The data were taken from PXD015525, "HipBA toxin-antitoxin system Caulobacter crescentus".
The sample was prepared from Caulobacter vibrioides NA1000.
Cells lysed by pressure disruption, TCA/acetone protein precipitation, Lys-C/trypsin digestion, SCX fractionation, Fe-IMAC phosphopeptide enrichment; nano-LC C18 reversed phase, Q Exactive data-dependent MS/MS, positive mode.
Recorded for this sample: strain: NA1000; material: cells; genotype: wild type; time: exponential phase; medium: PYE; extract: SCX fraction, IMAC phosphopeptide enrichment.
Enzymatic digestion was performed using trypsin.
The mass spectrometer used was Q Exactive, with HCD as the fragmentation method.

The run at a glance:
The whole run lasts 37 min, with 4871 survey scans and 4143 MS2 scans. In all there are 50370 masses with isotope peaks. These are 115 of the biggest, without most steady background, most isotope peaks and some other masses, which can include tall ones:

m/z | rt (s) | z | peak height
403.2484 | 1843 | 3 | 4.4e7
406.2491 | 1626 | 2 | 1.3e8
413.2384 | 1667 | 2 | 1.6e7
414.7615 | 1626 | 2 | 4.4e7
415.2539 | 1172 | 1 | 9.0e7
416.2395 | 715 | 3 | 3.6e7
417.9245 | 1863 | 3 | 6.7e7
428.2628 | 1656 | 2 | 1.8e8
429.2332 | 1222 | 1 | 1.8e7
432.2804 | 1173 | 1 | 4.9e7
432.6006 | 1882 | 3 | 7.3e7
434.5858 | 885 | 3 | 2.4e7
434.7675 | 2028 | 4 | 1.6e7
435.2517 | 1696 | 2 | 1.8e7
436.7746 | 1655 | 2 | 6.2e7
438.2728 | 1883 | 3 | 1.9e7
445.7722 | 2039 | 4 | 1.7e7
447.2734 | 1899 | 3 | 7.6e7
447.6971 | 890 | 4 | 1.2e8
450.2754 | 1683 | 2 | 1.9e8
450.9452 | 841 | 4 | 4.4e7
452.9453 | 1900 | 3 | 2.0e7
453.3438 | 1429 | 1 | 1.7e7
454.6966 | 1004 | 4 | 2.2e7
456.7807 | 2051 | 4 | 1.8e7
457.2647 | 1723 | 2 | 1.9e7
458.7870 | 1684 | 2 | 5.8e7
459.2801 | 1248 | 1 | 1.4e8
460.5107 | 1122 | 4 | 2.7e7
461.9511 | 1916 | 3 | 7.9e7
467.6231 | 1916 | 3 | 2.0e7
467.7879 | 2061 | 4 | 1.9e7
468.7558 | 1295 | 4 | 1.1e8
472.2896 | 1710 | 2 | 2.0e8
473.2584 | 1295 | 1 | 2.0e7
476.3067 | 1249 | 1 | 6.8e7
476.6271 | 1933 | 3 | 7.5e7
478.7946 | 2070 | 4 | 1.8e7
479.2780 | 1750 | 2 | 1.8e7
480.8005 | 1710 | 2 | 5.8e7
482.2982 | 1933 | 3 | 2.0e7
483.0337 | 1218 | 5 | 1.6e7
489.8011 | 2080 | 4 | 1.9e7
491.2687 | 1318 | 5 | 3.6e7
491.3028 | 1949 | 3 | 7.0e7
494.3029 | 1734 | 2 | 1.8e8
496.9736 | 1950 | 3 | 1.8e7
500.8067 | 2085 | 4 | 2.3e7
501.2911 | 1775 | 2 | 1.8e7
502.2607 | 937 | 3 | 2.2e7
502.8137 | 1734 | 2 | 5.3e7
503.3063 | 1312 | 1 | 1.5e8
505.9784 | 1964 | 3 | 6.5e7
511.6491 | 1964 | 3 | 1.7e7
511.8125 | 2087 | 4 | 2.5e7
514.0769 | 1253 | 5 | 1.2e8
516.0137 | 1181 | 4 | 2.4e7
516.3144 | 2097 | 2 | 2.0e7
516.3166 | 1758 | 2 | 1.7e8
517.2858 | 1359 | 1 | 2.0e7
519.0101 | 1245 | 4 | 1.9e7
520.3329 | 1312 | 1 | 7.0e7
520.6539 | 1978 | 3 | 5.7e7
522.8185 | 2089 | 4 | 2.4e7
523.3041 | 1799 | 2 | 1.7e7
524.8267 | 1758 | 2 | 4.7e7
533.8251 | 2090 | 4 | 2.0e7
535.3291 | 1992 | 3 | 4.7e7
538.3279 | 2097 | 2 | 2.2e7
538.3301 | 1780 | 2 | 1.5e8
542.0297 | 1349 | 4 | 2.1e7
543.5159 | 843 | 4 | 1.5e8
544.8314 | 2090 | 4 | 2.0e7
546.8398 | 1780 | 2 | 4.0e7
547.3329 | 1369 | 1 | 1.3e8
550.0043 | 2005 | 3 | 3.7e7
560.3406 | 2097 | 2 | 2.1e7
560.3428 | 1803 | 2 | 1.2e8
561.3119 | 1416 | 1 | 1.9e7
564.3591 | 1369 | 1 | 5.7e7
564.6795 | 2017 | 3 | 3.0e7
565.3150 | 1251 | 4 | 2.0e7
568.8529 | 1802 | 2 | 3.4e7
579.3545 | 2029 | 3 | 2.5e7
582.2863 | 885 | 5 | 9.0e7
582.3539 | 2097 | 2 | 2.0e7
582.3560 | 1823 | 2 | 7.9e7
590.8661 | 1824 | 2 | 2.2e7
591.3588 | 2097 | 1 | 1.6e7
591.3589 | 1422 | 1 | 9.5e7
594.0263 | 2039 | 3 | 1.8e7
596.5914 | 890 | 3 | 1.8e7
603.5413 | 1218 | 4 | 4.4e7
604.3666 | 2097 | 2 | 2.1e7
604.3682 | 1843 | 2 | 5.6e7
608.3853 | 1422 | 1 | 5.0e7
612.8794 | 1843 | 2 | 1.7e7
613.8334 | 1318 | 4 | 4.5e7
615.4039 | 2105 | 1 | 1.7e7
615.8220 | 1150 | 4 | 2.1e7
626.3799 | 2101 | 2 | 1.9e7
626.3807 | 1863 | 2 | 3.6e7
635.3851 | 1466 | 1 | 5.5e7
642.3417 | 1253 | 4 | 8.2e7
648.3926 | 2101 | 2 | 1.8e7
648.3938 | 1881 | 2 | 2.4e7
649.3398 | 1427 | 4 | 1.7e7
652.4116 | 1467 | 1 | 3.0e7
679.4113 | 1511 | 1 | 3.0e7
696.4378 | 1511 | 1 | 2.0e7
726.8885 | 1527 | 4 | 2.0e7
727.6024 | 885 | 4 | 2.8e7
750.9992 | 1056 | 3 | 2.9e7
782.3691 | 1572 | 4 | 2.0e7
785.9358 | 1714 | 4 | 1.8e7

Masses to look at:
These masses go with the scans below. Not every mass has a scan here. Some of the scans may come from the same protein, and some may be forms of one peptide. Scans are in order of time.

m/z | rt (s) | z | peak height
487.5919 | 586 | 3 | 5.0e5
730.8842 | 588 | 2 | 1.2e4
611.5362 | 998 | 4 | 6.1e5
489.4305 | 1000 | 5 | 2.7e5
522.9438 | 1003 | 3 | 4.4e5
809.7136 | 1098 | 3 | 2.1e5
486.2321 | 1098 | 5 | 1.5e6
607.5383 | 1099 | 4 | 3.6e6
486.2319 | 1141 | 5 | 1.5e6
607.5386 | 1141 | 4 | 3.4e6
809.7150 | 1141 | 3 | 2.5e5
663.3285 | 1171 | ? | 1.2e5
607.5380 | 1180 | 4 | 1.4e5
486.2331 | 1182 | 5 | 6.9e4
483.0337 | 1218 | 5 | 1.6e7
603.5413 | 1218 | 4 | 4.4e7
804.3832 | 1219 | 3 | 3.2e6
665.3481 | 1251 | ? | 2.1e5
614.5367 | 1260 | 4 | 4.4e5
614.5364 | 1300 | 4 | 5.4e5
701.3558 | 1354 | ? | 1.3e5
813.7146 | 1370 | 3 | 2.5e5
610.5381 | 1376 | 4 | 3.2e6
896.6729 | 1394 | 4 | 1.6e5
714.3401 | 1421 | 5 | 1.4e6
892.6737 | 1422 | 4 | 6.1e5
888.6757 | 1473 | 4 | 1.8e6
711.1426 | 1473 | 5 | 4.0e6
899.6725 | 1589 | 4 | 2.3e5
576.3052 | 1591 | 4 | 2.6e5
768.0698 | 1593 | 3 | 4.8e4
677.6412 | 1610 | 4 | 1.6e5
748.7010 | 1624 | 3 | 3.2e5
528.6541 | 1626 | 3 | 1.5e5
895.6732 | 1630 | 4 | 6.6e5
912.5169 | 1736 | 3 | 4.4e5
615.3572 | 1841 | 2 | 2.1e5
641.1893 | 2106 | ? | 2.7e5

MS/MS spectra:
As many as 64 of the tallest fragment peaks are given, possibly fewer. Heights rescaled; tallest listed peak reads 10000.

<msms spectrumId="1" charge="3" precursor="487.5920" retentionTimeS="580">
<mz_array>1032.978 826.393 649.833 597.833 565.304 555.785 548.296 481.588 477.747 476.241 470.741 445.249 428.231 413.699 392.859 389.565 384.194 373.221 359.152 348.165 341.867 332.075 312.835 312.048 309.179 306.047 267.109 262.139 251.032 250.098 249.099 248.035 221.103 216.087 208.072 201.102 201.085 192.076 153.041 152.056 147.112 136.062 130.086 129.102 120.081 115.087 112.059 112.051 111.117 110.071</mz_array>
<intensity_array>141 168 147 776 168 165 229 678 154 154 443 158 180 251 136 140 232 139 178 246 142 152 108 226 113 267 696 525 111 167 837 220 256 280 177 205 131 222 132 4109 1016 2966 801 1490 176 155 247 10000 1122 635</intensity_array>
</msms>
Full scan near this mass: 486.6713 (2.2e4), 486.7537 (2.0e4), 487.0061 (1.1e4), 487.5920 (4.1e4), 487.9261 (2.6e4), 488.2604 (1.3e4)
Top candidate: EHVIREHGVAADK
How sure: probable, 90%
Peak labels: 147.112 y1 | 262.139 y2 | 826.393 y8 | 413.699 y8 2+ | 548.296 y10 2+ | 597.833 y11 2+ | 267.109 b2 | 129.102 y1-H2O | 130.086 y1-NH3 | 249.099 b2-H2O | 348.165 b3-H2O | 309.179 b5-H2O 2+ | 470.741 b8-H2O 2+ | 555.785 b10-H2O 2+ | 481.588 precursor-H2O 3+ | 110.071 immonium H

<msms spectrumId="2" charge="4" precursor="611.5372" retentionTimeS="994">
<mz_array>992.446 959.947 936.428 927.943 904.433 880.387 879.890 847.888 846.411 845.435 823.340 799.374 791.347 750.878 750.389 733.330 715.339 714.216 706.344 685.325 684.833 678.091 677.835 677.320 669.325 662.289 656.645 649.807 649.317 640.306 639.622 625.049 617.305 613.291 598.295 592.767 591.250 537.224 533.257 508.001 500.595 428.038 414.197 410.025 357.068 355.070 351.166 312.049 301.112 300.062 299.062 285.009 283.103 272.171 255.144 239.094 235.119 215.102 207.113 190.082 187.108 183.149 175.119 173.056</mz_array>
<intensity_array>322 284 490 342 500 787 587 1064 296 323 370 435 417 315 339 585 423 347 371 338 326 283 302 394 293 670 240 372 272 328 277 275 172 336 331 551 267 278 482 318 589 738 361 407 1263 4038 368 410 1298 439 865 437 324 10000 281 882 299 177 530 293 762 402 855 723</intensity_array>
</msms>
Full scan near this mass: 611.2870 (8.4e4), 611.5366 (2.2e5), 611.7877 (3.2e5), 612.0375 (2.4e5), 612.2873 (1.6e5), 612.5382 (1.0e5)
Top candidate: GDQIITGYRDHGHM[Oxidation]LAAGM[Oxidation]DPR
How sure: secure, 99%
Peak labels: 175.119 y1 | 272.171 y2 | 591.250 y5 | 662.289 y6 | 733.330 y7 | 846.411 y8 | 879.890 y15 2+ | 639.622 y17 3+ | 677.320 y18 3+ | 173.056 b2 | 301.112 b3 | 414.197 b4 | 799.374 b14 2+ | 255.144 y2-NH3 | 598.295 y6-CH4SO | 847.888 y15-CH4SO 2+ | 283.103 b3-H2O | 880.387 y15 2+ isotope

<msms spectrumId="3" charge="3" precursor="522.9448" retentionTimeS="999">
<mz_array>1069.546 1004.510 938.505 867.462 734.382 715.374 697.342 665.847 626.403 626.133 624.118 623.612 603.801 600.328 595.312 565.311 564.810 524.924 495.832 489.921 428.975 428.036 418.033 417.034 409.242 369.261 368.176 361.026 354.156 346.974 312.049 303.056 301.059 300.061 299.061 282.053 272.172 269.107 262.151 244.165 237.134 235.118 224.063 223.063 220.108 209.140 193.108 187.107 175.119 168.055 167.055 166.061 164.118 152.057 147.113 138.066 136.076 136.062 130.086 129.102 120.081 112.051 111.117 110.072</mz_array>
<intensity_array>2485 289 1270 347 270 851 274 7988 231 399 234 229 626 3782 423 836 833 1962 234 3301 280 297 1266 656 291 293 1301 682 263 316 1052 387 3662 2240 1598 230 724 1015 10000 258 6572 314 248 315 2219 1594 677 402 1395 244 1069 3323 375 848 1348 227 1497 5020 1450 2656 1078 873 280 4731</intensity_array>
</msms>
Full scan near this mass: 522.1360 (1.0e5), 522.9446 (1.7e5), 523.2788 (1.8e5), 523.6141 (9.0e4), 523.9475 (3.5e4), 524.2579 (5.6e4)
Top candidate: VHMASIGRPLAGDSR
How sure: secure, 99%
Peak labels: 175.119 y1 | 262.151 y2 | 715.374 y7 | 564.810 y11 2+ | 600.328 y12 2+ | 665.847 y13 2+ | 734.382 y14 2+ | 489.921 y14 3+ | 237.134 b2 | 368.176 b3 | 220.108 b4 2+ | 209.140 a2 | 269.107 internal HM | 110.072 immonium H | 565.311 y11 2+ isotope

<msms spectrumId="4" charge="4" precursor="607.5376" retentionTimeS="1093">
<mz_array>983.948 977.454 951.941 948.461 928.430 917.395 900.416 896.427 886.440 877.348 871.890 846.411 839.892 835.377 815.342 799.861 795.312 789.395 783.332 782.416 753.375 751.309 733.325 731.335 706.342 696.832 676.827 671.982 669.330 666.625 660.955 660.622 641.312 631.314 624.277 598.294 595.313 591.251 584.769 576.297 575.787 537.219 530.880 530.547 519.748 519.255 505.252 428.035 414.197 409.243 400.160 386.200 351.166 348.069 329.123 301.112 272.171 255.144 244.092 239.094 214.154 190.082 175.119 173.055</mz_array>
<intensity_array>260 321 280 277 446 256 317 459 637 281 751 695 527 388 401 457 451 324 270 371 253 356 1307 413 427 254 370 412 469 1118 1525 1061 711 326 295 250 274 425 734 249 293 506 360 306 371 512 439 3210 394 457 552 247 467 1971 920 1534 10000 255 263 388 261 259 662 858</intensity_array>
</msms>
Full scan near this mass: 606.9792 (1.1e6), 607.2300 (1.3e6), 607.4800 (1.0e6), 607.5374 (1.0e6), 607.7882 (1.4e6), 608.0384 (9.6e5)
Relative to scan 2, the neutral mass is about 16.00 Da lighter. The peaks in common include that scan's b2, b3, b4, y1, y2, y5, y7 and y8. Moved by the same mass, divided by the ion's charge: that scan's y15 2+ to 871.890, y18 3+ to 671.982.
Top candidate: GDQIITGYRDHGHMLAAGM[Oxidation]DPR
How sure: secure, 99%
Peak labels: 175.119 y1 | 272.171 y2 | 591.251 y5 | 733.325 y7 | 846.411 y8 | 977.454 y9 | 871.890 y15 2+ | 900.416 y16 2+ | 671.982 y18 3+ | 173.055 b2 | 301.112 b3 | 414.197 b4 | 255.144 y2-NH3 | 598.294 y6-CH4SO | 669.330 y7-CH4SO | 782.416 y8-CH4SO | 839.892 y15-CH4SO 2+ | 386.200 a4

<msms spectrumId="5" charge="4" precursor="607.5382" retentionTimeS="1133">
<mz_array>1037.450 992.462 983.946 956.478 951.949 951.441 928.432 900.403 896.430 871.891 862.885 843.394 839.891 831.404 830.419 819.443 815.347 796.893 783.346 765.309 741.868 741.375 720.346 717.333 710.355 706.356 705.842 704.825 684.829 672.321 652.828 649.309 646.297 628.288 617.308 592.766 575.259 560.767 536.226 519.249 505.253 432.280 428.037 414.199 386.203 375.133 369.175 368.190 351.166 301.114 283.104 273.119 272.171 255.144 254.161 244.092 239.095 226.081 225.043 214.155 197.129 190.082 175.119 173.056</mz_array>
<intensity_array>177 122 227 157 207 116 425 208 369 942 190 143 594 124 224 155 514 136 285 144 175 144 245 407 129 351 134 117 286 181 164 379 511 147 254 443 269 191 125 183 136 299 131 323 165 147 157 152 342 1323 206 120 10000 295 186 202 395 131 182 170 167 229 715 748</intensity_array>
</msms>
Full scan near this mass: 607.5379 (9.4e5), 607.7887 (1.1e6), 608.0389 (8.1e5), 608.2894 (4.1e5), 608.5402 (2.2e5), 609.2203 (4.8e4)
The same precursor as scan 4. A modification may sit on another residue here, which would move the fragments between the two sites. Recurring here: scan 4's b2, b3, b4, y1, y2, y15 2+ and y16 2+.
Top candidate: GDQIITGYRDHGHM[Oxidation]LAAGMDPR
How sure: secure, 99%
Peak labels: 175.119 y1 | 272.171 y2 | 575.259 y5 | 646.297 y6 | 717.333 y7 | 830.419 y8 | 871.891 y15 2+ | 900.403 y16 2+ | 173.056 b2 | 301.114 b3 | 414.199 b4 | 254.161 y2-H2O | 255.144 y2-NH3 | 628.288 y6-H2O | 839.891 y15-CH4SO 2+ | 862.885 y15-H2O 2+ | 283.104 b3-H2O | 273.119 a3 | 386.203 a4 | 244.092 internal DQ | 375.133 internal AGMD

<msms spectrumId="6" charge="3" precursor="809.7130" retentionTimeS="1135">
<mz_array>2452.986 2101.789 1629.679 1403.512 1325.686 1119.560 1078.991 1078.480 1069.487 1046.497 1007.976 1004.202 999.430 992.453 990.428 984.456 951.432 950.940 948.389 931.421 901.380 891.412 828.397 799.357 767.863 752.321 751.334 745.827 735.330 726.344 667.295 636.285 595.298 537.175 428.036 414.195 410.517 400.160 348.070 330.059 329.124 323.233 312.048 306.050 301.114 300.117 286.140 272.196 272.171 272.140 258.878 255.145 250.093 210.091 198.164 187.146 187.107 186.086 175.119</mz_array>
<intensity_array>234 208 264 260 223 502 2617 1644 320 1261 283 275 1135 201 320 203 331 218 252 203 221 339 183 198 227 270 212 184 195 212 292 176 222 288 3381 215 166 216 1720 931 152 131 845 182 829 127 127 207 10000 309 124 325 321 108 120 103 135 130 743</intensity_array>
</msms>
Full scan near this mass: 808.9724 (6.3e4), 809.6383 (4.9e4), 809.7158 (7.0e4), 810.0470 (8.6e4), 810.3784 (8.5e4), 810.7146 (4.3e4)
The same neutral mass as scan 4, at another charge. A modification may sit on another residue here, which would move the fragments between the two sites. Shared peaks include that scan's b3, b4, y1 and y2.
Top candidate: GDQIITGYRDHGHM[Oxidation]LAAGMDPR
How sure: probable, 90%
Peak labels: 175.119 y1 | 272.171 y2 | 950.940 y17 2+ | 301.114 b3 | 414.195 b4 | 1119.560 b10 | 799.357 b14 2+ | 891.412 b16 2+ | 1078.480 b20 2+ | 255.145 y2-NH3 | 1069.487 b20-H2O 2+ | 1078.991 b20 2+ isotope

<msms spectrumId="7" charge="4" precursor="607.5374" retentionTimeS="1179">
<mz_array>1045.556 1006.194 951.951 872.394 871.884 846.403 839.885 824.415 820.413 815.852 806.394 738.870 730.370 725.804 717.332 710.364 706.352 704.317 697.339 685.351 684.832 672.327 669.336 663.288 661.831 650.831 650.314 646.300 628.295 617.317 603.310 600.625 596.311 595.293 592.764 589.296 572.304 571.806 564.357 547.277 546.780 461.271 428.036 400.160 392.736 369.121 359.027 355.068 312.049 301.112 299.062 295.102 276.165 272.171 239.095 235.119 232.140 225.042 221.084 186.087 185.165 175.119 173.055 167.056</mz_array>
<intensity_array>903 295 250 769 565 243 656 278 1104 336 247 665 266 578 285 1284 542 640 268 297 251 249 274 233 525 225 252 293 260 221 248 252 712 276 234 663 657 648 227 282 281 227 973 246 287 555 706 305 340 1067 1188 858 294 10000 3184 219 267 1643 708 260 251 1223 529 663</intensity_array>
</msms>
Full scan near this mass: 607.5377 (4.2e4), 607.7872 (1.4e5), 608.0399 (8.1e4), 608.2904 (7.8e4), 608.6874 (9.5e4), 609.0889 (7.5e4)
Same precursor as scan 4. A modification may sit on another residue here, which would move the fragments between the two sites. Shared peaks include scan 4's b2, b3, y1, y2 and y15 2+.
Top candidate: GDQIITGYRDHGHM[Oxidation]LAAGMDPR
How sure: probable, 85%
Peak labels: 175.119 y1 | 272.171 y2 | 646.300 y6 | 717.332 y7 | 871.884 y15 2+ | 173.055 b2 | 301.112 b3 | 685.351 b7 | 628.295 y6-H2O

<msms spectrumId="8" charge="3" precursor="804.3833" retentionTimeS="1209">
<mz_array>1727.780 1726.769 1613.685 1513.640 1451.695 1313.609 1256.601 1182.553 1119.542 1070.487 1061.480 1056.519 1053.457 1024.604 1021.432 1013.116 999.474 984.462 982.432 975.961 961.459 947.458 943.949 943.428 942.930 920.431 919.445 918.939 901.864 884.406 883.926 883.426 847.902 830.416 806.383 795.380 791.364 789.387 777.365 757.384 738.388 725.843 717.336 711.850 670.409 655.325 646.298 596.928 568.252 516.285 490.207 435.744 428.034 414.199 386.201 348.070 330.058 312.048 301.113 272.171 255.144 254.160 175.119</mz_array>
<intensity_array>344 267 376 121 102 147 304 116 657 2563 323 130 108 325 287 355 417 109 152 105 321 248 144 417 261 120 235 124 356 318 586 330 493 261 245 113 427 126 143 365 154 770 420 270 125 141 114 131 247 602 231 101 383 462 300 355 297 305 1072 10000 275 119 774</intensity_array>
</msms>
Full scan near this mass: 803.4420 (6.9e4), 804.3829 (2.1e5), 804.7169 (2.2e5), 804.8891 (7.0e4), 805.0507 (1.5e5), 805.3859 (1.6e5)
Relative to scan 6, the neutral mass is about 15.99 Da lighter. The peaks in common include that scan's b3, b4, b10, y1 and y2. Shifted by that mass, divided by the ion's charge: scan 6's b14 2+ to 791.364, b16 2+ to 883.426, b20 2+ to 1070.487, y17 2+ to 942.930.
Top candidate: GDQIITGYRDHGHMLAAGMDPR
How sure: secure, 99%
Peak labels: 175.119 y1 | 272.171 y2 | 646.298 y6 | 717.336 y7 | 830.416 y8 | 961.459 y9 | 1726.769 y15 | 942.930 y17 2+ | 999.474 y18 2+ | 301.113 b3 | 414.199 b4 | 1119.542 b10 | 1256.601 b11 | 1313.609 b12 | 725.843 b13 2+ | 791.364 b14 2+ | 847.902 b15 2+ | 883.426 b16 2+ | 918.939 b17 2+ | 947.458 b18 2+ | 1070.487 b20 2+ | 254.160 y2-H2O | 255.144 y2-NH3 | 1061.480 b20-H2O 2+ | 386.201 a4 | 883.926 b16 2+ isotope | 919.445 b17 2+ isotope | 943.428 y17 2+ isotope | 1727.780 y15 isotope

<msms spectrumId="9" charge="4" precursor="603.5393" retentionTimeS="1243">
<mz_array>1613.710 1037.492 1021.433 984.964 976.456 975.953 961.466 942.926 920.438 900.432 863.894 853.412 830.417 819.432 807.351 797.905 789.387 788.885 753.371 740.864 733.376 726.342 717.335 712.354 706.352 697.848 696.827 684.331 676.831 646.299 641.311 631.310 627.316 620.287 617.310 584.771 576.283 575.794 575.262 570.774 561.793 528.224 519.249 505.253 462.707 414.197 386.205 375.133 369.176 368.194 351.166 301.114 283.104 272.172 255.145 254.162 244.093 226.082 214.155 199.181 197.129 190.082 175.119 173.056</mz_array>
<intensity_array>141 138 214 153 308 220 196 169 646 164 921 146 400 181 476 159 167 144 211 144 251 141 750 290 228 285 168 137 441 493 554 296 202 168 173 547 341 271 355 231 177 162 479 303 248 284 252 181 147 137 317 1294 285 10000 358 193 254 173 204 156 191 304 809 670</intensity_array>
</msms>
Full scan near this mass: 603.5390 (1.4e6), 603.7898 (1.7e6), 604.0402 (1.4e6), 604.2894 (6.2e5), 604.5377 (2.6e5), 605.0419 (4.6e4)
Same neutral mass as scan 8, at another charge. Shared peaks include scan 8's b4, y1, y2, y6, y7, y8, y9 and y17 2+.
Top candidate: GDQIITGYRDHGHMLAAGMDPR
How sure: secure, 99%
Peak labels: 175.119 y1 | 272.172 y2 | 575.262 y5 | 646.299 y6 | 717.335 y7 | 830.417 y8 | 961.466 y9 | 863.894 y15 2+ | 942.926 y17 2+ | 173.056 b2 | 301.114 b3 | 414.197 b4 | 254.162 y2-H2O | 255.145 y2-NH3 | 283.104 b3-H2O | 620.287 b11-NH3 2+ | 386.205 a4 | 244.093 internal DQ | 375.133 internal AGMD

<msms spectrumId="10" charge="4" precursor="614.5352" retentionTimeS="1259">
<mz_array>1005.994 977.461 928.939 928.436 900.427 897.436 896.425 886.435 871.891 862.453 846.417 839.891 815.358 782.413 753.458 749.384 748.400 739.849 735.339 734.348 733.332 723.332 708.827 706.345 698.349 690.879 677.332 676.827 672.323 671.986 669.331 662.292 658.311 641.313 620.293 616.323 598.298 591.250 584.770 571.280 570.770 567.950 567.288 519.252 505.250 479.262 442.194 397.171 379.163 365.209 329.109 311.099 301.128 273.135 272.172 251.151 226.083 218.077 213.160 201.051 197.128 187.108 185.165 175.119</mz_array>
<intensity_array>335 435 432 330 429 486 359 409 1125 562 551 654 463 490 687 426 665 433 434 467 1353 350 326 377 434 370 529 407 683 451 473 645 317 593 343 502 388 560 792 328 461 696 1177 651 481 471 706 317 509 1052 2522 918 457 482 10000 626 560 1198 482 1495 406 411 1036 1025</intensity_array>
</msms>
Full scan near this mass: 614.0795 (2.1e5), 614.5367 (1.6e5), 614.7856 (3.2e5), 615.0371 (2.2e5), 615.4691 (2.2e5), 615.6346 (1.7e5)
Against scan 2, the neutral mass is about 11.99 Da heavier. Recurring here: scan 2's y1, y2, y5, y6, y7 and y8.
Top candidate: [Formyl]-GDQIITGYRDHGHMLAAGM[Oxidation]DPR
How sure: probable, 85%
Peak labels: 175.119 y1 | 272.172 y2 | 591.250 y5 | 662.292 y6 | 733.332 y7 | 846.417 y8 | 977.461 y9 | 871.891 y15 2+ | 671.986 y18 3+ | 201.051 b2 | 329.109 b3 | 442.194 b4 | 739.849 b13 2+ | 897.436 b16 2+ | 641.313 b18 3+ | 598.298 y6-CH4SO | 669.331 y7-CH4SO | 782.413 y8-CH4SO | 311.099 b3-H2O | 672.323 y18 3+ isotope

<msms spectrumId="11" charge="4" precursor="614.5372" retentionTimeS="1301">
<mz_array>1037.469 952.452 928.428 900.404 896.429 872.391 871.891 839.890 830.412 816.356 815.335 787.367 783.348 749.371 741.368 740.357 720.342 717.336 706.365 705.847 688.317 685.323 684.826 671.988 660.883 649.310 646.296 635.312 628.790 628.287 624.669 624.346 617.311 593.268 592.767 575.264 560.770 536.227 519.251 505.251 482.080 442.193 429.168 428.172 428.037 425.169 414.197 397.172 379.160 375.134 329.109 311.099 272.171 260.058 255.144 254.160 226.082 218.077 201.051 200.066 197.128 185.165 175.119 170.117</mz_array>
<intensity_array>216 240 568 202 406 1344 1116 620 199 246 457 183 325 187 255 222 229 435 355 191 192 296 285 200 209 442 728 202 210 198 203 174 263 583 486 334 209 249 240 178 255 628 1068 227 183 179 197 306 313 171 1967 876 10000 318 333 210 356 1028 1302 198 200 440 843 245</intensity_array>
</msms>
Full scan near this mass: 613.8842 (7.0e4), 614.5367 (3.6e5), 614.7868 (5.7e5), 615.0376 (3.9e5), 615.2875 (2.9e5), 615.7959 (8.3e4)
The same precursor as scan 10. A modification may sit on another residue here, which would move the fragments between the two sites. The peaks in common include that scan's b2, b3, b4, y1, y2, y15 2+ and y18 3+.
Top candidate: [Formyl]-GDQIITGYRDHGHM[Oxidation]LAAGMDPR
How sure: probable, 85%
Peak labels: 175.119 y1 | 272.171 y2 | 575.264 y5 | 646.296 y6 | 717.336 y7 | 830.412 y8 | 871.891 y15 2+ | 900.404 y16 2+ | 671.988 y18 3+ | 201.051 b2 | 329.109 b3 | 442.193 b4 | 254.160 y2-H2O | 255.144 y2-NH3 | 628.287 y6-H2O | 311.099 b3-H2O | 425.169 b4-NH3 | 896.429 b16-H2O 2+ | 414.197 a4 | 375.134 internal AGMD | 872.391 y15 2+ isotope

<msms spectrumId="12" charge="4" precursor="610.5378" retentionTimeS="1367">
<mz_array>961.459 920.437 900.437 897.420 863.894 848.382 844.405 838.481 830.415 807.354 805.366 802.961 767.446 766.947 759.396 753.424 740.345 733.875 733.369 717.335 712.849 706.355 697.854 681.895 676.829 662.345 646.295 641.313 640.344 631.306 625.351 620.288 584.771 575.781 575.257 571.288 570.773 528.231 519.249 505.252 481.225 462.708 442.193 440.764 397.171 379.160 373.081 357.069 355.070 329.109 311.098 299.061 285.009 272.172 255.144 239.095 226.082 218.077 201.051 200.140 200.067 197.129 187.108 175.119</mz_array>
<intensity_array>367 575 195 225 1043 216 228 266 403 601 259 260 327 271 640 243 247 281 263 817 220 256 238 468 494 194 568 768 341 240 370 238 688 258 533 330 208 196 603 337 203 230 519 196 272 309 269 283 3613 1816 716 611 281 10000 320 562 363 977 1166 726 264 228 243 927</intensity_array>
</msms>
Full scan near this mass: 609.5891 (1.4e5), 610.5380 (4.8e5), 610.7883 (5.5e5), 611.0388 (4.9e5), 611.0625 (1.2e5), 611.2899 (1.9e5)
Relative to scan 10, the neutral mass is about 15.99 Da lighter. Shared peaks include that scan's b2, b3, b4, b16 2+, b18 3+, y1 and y2. Shifted by that mass: scan 10's y5 to 575.257, y6 to 646.295, y7 to 717.335, y8 to 830.415, y9 to 961.459.
Top candidate: [Formyl]-GDQIITGYRDHGHMLAAGMDPR
How sure: probable, 85%
Peak labels: 175.119 y1 | 272.172 y2 | 575.257 y5 | 646.295 y6 | 717.335 y7 | 830.415 y8 | 961.459 y9 | 481.225 y9 2+ | 863.894 y15 2+ | 201.051 b2 | 329.109 b3 | 442.193 b4 | 805.366 b14 2+ | 897.420 b16 2+ | 641.313 b18 3+ | 255.144 y2-NH3 | 311.098 b3-H2O

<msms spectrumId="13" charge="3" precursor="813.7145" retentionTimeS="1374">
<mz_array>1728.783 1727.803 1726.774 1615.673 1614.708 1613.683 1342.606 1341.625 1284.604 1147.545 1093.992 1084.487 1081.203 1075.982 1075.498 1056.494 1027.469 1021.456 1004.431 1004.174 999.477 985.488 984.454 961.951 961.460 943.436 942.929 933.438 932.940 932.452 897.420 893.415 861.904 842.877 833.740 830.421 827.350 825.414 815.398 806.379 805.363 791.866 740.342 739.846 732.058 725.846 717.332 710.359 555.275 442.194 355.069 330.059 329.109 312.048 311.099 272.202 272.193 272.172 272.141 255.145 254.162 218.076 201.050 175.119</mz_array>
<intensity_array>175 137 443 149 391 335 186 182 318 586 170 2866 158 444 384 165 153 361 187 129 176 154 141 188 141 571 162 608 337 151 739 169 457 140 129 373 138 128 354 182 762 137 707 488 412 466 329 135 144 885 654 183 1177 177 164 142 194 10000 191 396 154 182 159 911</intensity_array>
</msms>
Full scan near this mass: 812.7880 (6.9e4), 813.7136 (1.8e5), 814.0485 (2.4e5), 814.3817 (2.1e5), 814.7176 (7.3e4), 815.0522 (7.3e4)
Same neutral mass as scan 12, at another charge and at about the same time. Shared peaks include that scan's b4, b14 2+, b16 2+, y1, y2, y7, y8 and y9.
Top candidate: [Formyl]-GDQIITGYRDHGHMLAAGMDPR
How sure: probable, 85%
Peak labels: 175.119 y1 | 272.172 y2 | 717.332 y7 | 830.421 y8 | 961.460 y9 | 1726.774 y15 | 942.929 y17 2+ | 999.477 y18 2+ | 201.050 b2 | 329.109 b3 | 442.194 b4 | 555.275 b5 | 1147.545 b10 | 1284.604 b11 | 1341.625 b12 | 739.846 b13 2+ | 805.363 b14 2+ | 861.904 b15 2+ | 897.420 b16 2+ | 932.940 b17 2+ | 1084.487 b20 2+ | 254.162 y2-H2O | 255.145 y2-NH3 | 943.436 y9-H2O | 311.099 b3-H2O | 1075.982 b20-NH3 2+ | 740.342 b13 2+ isotope | 933.438 b17 2+ isotope

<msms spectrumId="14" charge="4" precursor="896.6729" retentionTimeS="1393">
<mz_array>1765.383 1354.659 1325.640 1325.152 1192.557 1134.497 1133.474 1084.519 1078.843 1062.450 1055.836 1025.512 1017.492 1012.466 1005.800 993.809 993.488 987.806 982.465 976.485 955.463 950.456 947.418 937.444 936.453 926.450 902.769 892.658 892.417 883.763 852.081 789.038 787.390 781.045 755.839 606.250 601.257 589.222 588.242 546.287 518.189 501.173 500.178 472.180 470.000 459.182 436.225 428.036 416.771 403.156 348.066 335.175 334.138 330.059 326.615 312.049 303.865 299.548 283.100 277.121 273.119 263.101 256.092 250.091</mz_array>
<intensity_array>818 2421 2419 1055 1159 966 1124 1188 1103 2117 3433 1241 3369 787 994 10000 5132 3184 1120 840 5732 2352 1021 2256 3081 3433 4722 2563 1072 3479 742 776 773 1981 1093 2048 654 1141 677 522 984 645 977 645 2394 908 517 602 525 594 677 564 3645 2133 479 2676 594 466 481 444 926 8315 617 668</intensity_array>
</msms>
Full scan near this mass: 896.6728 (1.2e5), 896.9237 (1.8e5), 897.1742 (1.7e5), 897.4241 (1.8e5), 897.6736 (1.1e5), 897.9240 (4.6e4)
Top candidate: FDASNANGTGPGLW[Dioxidation]DVVGRKPAAHADFNYSTGMK
How sure: outside chance, 30%
Peak labels: 335.175 y3 | 436.225 y4 | 947.418 y8 | 1062.450 y9 | 1133.474 y10 | 1325.152 y24 2+ | 883.763 y24 3+ | 902.769 y25 3+ | 936.453 y26 3+ | 955.463 y27 3+ | 993.488 y28 3+ | 263.101 b2 | 334.138 b3 | 606.250 b6 | 403.156 b4-H2O | 518.189 b5-NH3 | 588.242 b6-H2O | 589.222 b6-NH3 | 892.417 precursor-NH3 4+ | 273.119 internal ASN | 601.257 internal PGLW[Dioxidation]D

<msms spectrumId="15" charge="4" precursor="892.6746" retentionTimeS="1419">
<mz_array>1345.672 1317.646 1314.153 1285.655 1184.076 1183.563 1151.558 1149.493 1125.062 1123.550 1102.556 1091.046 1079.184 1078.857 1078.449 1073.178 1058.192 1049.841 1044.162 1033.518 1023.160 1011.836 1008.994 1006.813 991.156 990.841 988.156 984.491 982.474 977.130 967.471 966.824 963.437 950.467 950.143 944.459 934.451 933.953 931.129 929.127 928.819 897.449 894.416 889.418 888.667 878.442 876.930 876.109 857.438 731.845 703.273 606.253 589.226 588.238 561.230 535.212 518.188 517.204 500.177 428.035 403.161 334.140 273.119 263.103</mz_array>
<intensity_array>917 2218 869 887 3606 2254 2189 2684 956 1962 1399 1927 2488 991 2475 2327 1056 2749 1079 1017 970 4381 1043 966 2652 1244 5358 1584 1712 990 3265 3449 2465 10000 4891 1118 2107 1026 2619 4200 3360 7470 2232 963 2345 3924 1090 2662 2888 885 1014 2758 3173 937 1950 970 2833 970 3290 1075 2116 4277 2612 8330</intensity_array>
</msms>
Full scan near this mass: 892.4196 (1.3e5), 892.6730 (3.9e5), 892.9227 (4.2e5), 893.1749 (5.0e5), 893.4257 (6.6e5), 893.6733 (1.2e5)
Top candidate: FDASNANGTGPGLWDVVGRKPAAHADFNYSTGM[Oxidation]K
How sure: probable, 90%
Peak labels: 963.437 y8 | 1078.449 y9 | 1149.493 y10 | 933.953 y17 2+ | 1183.563 y21 2+ | 878.442 y24 3+ | 1345.672 y25 2+ | 897.449 y25 3+ | 931.129 y26 3+ | 950.143 y27 3+ | 988.156 y28 3+ | 1011.836 y29 3+ | 1049.841 y30 3+ | 1078.857 y31 3+ | 263.103 b2 | 334.140 b3 | 535.212 b5 | 606.253 b6 | 1073.178 b31 3+ | 403.161 b4-H2O | 517.204 b5-H2O | 518.188 b5-NH3 | 588.238 b6-H2O | 589.226 b6-NH3 | 703.273 b7-NH3 | 273.119 internal ASN | 934.451 y17 2+ isotope | 1079.184 y31 3+ isotope

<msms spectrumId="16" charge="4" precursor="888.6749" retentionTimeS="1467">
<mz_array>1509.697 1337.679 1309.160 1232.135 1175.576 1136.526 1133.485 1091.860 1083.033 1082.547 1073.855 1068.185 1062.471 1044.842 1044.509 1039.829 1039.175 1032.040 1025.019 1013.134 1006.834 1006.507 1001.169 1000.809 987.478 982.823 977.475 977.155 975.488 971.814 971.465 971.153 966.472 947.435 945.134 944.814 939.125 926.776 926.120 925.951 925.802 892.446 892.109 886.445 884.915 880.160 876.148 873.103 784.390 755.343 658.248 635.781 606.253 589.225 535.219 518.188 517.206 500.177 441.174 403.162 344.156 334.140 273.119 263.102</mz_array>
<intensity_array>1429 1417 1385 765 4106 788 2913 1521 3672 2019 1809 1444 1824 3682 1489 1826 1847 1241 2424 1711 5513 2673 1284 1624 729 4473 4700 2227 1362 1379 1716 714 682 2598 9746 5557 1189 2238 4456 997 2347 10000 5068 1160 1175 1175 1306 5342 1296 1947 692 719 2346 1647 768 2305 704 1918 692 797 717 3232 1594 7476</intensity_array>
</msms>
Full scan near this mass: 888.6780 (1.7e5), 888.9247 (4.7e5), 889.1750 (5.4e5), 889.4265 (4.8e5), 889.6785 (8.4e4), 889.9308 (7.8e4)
Against scan 15, the neutral mass is about 16.00 Da lighter. The peaks in common include scan 15's b2, b3, b5 and b6. Shifted by that mass, divided by the ion's charge: that scan's y8 to 947.435, y9 to 1062.471, y10 to 1133.485, y17 2+ to 925.951, y21 2+ to 1175.576.
Top candidate: FDASNANGTGPGLWDVVGRKPAAHADFNYSTGMK
How sure: secure, 99%
Peak labels: 947.435 y8 | 1062.471 y9 | 1133.485 y10 | 635.781 y11 2+ | 1509.697 y14 | 755.343 y14 2+ | 925.951 y17 2+ | 975.488 y18 2+ | 1025.019 y19 2+ | 1082.547 y20 2+ | 1175.576 y21 2+ | 1232.135 y22 2+ | 1309.160 y24 2+ | 873.103 y24 3+ | 1337.679 y25 2+ | 892.109 y25 3+ | 925.802 y26 3+ | 944.814 y27 3+ | 982.823 y28 3+ | 1006.507 y29 3+ | 1044.509 y30 3+ | 263.102 b2 | 334.140 b3 | 535.219 b5 | 606.253 b6 | 966.472 y18-H2O 2+ | 403.162 b4-H2O | 517.206 b5-H2O | 518.188 b5-NH3 | 589.225 b6-NH3 | 273.119 internal ASN | 344.156 internal ASNA | 892.446 y25 3+ isotope | 1006.834 y29 3+ isotope | 1044.842 y30 3+ isotope

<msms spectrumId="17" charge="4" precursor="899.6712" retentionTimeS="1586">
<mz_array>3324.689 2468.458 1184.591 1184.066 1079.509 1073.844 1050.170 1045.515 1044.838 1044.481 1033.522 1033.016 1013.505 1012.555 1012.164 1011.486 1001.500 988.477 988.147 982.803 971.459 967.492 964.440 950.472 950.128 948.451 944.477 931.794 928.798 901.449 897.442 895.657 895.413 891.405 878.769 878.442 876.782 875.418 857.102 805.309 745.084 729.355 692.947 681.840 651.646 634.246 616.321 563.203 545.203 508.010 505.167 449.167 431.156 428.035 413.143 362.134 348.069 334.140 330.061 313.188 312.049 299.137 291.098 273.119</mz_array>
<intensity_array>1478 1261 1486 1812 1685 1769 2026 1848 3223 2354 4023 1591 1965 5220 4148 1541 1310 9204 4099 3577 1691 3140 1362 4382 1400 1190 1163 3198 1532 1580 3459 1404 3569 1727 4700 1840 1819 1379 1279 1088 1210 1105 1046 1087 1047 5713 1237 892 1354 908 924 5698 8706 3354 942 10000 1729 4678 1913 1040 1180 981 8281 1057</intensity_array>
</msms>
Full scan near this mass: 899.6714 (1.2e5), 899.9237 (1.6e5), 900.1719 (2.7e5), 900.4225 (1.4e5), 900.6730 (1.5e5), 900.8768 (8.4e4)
Top candidate: [Formyl]-FDASNANGTGPGLWDVVGRKPAAHADFNYSTGM[Oxidation]K
How sure: uncertain, 40%
Peak labels: 1033.016 y19 2+ | 878.442 y24 3+ | 897.442 y25 3+ | 950.128 y27 3+ | 988.147 y28 3+ | 291.098 b2 | 362.134 b3 | 449.167 b4 | 563.203 b5 | 634.246 b6 | 805.309 b8 | 431.156 b4-H2O | 545.203 b5-H2O | 334.140 a3 | 895.413 precursor-NH3 4+ | 273.119 internal ASN | 878.769 y24 3+ isotope | 895.657 precursor-NH3 4+ isotope | 988.477 y28 3+ isotope

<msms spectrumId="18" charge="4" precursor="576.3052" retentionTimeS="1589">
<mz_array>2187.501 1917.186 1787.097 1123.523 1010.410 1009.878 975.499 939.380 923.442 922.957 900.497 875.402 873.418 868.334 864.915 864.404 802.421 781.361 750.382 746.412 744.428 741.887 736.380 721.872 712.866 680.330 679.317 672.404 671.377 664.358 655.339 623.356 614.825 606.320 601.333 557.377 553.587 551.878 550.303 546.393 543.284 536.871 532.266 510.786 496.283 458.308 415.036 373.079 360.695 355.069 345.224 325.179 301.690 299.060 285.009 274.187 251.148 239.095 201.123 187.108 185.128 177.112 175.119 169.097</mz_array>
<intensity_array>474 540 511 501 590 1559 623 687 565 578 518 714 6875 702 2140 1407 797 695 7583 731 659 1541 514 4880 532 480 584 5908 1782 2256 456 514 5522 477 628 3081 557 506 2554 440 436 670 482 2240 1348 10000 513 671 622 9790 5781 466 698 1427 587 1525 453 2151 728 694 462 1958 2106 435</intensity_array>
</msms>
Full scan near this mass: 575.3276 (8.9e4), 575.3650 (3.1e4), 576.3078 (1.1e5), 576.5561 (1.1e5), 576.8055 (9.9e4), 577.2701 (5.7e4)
Top candidate: RGVSFRIPGEEVDGMDVIAVR
How sure: secure, 99%
Peak labels: 175.119 y1 | 274.187 y2 | 345.224 y3 | 458.308 y4 | 557.377 y5 | 672.404 y6 | 975.499 y9 | 550.303 b10 2+ | 614.825 b11 2+ | 664.358 b12 2+ | 721.872 b13 2+ | 750.382 b14 2+ | 873.418 b16 2+ | 922.957 b17 2+ | 712.866 b13-H2O 2+ | 864.404 b16-H2O 2+ | 169.097 internal VS-H2O | 185.128 internal IA | 187.108 internal VS

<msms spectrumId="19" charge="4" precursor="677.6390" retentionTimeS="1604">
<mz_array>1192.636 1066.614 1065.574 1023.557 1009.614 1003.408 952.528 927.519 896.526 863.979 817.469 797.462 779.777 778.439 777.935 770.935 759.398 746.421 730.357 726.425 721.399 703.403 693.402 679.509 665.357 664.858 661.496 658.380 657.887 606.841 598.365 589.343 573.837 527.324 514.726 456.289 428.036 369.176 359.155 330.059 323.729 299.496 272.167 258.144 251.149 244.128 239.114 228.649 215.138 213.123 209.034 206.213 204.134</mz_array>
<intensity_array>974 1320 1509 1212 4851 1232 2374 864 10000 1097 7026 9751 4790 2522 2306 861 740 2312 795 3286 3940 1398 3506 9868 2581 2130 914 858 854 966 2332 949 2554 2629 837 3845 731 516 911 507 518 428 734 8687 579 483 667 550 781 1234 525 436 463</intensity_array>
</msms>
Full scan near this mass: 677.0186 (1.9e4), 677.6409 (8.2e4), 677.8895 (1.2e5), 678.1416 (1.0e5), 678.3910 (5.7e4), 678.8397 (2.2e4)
Top candidate: TGVLTQGRPALIDAPAHLVAQAAPLAR
How sure: secure, 99%
Peak labels: 456.289 y4 | 228.649 y4 2+ | 527.324 y5 | 598.365 y6 | 726.425 y7 | 797.462 y8 | 896.526 y9 | 1009.614 y10 | 573.837 y11 2+ | 657.887 y13 2+ | 693.402 y14 2+ | 703.403 y21 3+ | 779.777 y23 3+ | 817.469 y24 3+ | 258.144 b3 | 215.138 internal LT | 251.149 internal HL | 589.343 internal PAHLVA

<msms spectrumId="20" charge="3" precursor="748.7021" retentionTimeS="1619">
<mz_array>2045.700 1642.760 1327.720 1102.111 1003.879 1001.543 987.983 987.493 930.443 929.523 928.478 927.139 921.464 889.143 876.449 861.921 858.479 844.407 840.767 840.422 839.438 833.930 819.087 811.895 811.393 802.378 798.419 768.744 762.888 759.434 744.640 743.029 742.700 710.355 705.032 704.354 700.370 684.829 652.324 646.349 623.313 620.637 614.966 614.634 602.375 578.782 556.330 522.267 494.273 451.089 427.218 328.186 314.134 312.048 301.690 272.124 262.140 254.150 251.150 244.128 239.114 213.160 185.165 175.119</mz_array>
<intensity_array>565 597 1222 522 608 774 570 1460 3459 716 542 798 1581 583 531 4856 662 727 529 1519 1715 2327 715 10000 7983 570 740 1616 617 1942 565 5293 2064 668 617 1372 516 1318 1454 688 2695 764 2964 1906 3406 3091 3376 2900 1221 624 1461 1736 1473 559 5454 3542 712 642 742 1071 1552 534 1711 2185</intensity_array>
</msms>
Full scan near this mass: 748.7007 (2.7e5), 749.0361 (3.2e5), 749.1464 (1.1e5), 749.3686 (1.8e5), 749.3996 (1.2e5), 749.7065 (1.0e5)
Top candidate: none found

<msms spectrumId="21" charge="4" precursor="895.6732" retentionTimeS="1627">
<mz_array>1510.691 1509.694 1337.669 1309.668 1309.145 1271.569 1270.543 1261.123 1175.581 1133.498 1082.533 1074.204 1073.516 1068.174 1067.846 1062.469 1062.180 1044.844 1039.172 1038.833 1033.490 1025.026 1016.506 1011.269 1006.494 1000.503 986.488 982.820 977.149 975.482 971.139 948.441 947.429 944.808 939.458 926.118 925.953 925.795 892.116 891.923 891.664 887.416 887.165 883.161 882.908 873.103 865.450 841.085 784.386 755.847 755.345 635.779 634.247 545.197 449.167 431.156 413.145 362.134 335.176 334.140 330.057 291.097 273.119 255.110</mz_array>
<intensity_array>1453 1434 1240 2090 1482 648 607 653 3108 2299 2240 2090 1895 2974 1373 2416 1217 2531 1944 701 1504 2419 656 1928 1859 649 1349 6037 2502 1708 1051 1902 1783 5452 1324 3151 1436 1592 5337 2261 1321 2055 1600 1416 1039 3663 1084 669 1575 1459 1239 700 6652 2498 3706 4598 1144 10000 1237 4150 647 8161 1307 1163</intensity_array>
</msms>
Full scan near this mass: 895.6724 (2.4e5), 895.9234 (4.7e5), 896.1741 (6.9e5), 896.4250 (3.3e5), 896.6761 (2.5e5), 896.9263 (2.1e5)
Compared with scan 16, the neutral mass is about 27.99 Da heavier. Recurring here: scan 16's y24 2+, y24 3+, y25 2+, y25 3+, y26 3+, y27 3+, y28 3+ and y29 3+. Shifted by that mass: scan 16's b2 to 291.097, b3 to 362.134, b6 to 634.247.
Top candidate: [Formyl]-FDASNANGTGPGLWDVVGRKPAAHADFNYSTGMK
How sure: probable, 90%
Peak labels: 335.176 y3 | 947.429 y8 | 1062.469 y9 | 1133.498 y10 | 1270.543 y11 | 635.779 y11 2+ | 1509.694 y14 | 755.345 y14 2+ | 925.953 y17 2+ | 975.482 y18 2+ | 1025.026 y19 2+ | 1082.533 y20 2+ | 1175.581 y21 2+ | 1309.145 y24 2+ | 873.103 y24 3+ | 1337.669 y25 2+ | 892.116 y25 3+ | 925.795 y26 3+ | 944.808 y27 3+ | 982.820 y28 3+ | 1006.494 y29 3+ | 1073.516 y31 3+ | 291.097 b2 | 362.134 b3 | 449.167 b4 | 634.247 b6 | 1016.506 y19-NH3 2+ | 431.156 b4-H2O | 545.197 b5-H2O | 334.140 a3 | 255.110 internal ASN-H2O | 273.119 internal ASN | 755.847 y14 2+ isotope | 1510.691 y14 isotope

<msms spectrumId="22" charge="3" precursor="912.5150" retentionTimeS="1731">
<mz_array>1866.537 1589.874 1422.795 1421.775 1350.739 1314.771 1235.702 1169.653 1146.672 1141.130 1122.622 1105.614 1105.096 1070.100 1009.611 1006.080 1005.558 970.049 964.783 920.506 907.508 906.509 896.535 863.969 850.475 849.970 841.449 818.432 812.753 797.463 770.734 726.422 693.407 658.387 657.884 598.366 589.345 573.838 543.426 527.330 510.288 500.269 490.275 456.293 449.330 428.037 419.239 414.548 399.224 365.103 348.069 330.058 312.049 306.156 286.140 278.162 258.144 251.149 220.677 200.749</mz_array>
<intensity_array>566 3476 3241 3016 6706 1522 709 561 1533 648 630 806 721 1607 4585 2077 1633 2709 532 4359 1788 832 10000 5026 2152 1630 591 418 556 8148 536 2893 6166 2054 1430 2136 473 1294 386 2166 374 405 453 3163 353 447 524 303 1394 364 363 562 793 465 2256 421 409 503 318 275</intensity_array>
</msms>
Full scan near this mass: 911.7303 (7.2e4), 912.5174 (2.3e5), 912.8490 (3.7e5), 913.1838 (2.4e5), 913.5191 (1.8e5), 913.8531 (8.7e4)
Relative to scan 19, the neutral mass is about 28.00 Da heavier. The peaks in common include scan 19's y6, y7, y8, y9, y10, y11 2+, y13 2+ and y14 2+. Moved by the same mass: that scan's b3 to 286.140.
Top candidate: [Formyl]-TGVLTQGRPALIDAPAHLVAQAAPLAR
How sure: favoured, 75%
Other candidates: T[Formyl]GVLTQGRPALIDAPAHLVAQAAPLAR, outside chance, 5%
The site of the modification is ambiguous.
Peak labels, assuming the first: 456.293 y4 | 527.330 y5 | 598.366 y6 | 726.422 y7 | 797.463 y8 | 896.535 y9 | 1009.611 y10 | 1146.672 y11 | 573.838 y11 2+ | 1314.771 y13 | 657.884 y13 2+ | 693.407 y14 2+ | 286.140 b3 | 399.224 b4 | 500.269 b5 | 841.449 b8 | 1122.622 b11 | 1235.702 b12 | 1350.739 b13 | 1421.775 b14 | 1589.874 b16 | 863.969 b17 2+ | 920.506 b18 2+ | 970.049 b19 2+ | 1005.558 b20 2+ | 1105.096 b22 2+ | 1105.614 b11-NH3 | 258.144 a3 | 906.509 precursor-H2O 3+ | 251.149 internal HL | 306.156 internal PAH | 419.239 internal PAHL | 589.345 internal PAHLVA | 658.387 y13 2+ isotope

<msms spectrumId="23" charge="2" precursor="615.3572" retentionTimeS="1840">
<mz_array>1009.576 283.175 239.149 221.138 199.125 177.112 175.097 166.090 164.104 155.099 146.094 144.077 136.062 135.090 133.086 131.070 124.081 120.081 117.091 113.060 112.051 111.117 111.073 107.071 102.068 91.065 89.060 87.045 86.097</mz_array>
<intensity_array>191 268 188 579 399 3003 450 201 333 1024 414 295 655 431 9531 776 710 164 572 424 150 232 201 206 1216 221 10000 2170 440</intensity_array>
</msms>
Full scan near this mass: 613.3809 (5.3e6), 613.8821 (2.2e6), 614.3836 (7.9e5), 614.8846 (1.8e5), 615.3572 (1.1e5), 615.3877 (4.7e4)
Top candidate: unassigned

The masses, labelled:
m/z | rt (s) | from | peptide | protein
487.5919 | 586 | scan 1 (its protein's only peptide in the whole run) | EHVIREHGVAADK | Glycosyltransferase (A0A0H3C8N1) (rests on one peptide)
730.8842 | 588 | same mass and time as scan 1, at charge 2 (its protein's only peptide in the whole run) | EHVIREHGVAADK | Glycosyltransferase (A0A0H3C8N1) (rests on one peptide)
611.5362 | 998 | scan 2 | GDQIITGYRDHGHM[Oxidation]LAAGM[Oxidation]DPR | pdhA
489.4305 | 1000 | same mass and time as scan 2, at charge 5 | GDQIITGYRDHGHM[Oxidation]LAAGM[Oxidation]DPR | pdhA
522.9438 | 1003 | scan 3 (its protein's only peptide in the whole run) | VHMASIGRPLAGDSR | Ribosomal large subunit pseudouridine synthase C (A0A0H3C7P0) (rests on one peptide)
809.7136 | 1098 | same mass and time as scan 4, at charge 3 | GDQIITGYRDHGHMLAAGM[Oxidation]DPR | pdhA
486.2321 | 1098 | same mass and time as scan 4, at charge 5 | GDQIITGYRDHGHMLAAGM[Oxidation]DPR | pdhA
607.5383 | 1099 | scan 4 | GDQIITGYRDHGHMLAAGM[Oxidation]DPR | pdhA
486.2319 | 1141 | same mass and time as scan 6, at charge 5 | GDQIITGYRDHGHM[Oxidation]LAAGMDPR | pdhA
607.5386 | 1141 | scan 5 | GDQIITGYRDHGHM[Oxidation]LAAGMDPR | pdhA
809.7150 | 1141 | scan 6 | GDQIITGYRDHGHM[Oxidation]LAAGMDPR | pdhA
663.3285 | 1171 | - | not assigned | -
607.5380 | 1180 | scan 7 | GDQIITGYRDHGHM[Oxidation]LAAGMDPR | pdhA
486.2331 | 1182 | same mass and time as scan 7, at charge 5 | GDQIITGYRDHGHM[Oxidation]LAAGMDPR | pdhA
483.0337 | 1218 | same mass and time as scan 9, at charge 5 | GDQIITGYRDHGHMLAAGMDPR | pdhA
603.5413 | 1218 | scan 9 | GDQIITGYRDHGHMLAAGMDPR | pdhA
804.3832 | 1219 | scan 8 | GDQIITGYRDHGHMLAAGMDPR | pdhA
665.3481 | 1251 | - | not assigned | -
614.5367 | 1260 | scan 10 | [Formyl]-GDQIITGYRDHGHMLAAGM[Oxidation]DPR | pdhA
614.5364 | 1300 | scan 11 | [Formyl]-GDQIITGYRDHGHM[Oxidation]LAAGMDPR | pdhA
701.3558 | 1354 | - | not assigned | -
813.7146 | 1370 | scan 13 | [Formyl]-GDQIITGYRDHGHMLAAGMDPR | pdhA
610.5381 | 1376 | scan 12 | [Formyl]-GDQIITGYRDHGHMLAAGMDPR | pdhA
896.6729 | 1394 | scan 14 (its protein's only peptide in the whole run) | FDASNANGTGPGLW[Dioxidation]DVVGRKPAAHADFNYSTGMK (only a guess) | Cytochrome c2 (A0A0H3CC26), if the peptide is right (rests on one peptide)
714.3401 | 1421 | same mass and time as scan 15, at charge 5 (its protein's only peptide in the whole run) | FDASNANGTGPGLWDVVGRKPAAHADFNYSTGM[Oxidation]K | Cytochrome c2 (A0A0H3CC26) (rests on one peptide)
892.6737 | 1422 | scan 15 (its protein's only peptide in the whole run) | FDASNANGTGPGLWDVVGRKPAAHADFNYSTGM[Oxidation]K | Cytochrome c2 (A0A0H3CC26) (rests on one peptide)
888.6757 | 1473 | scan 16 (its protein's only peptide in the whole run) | FDASNANGTGPGLWDVVGRKPAAHADFNYSTGMK | Cytochrome c2 (A0A0H3CC26) (rests on one peptide)
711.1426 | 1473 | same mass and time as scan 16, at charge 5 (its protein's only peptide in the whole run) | FDASNANGTGPGLWDVVGRKPAAHADFNYSTGMK | Cytochrome c2 (A0A0H3CC26) (rests on one peptide)
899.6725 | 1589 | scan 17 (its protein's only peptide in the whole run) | [Formyl]-FDASNANGTGPGLWDVVGRKPAAHADFNYSTGM[Oxidation]K (only a guess) | Cytochrome c2 (A0A0H3CC26), if the peptide is right (rests on one peptide)
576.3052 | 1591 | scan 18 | RGVSFRIPGEEVDGMDVIAVR | pdhA
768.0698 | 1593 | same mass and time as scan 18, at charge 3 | RGVSFRIPGEEVDGMDVIAVR | pdhA
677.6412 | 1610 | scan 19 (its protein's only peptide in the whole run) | TGVLTQGRPALIDAPAHLVAQAAPLAR | fixI (rests on one peptide)
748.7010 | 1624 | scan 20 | not assigned | -
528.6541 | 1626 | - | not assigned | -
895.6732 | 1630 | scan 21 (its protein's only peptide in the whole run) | [Formyl]-FDASNANGTGPGLWDVVGRKPAAHADFNYSTGMK | Cytochrome c2 (A0A0H3CC26) (rests on one peptide)
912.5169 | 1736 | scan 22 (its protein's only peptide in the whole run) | [Formyl]-TGVLTQGRPALIDAPAHLVAQAAPLAR (uncertain) | fixI, if the peptide is right (rests on one peptide)
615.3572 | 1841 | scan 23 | not assigned | -
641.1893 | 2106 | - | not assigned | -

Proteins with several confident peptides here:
- Scans 2, 4, 5, 6, 7, 8, 9, 10, 11, 12, 13 and 18: 2 peptides of Pyruvate dehydrogenase E1 component subunit alpha (pdhA, A0A0H3C8U6). These scans cover residues 78-99 and 214-234 of its 343 residues.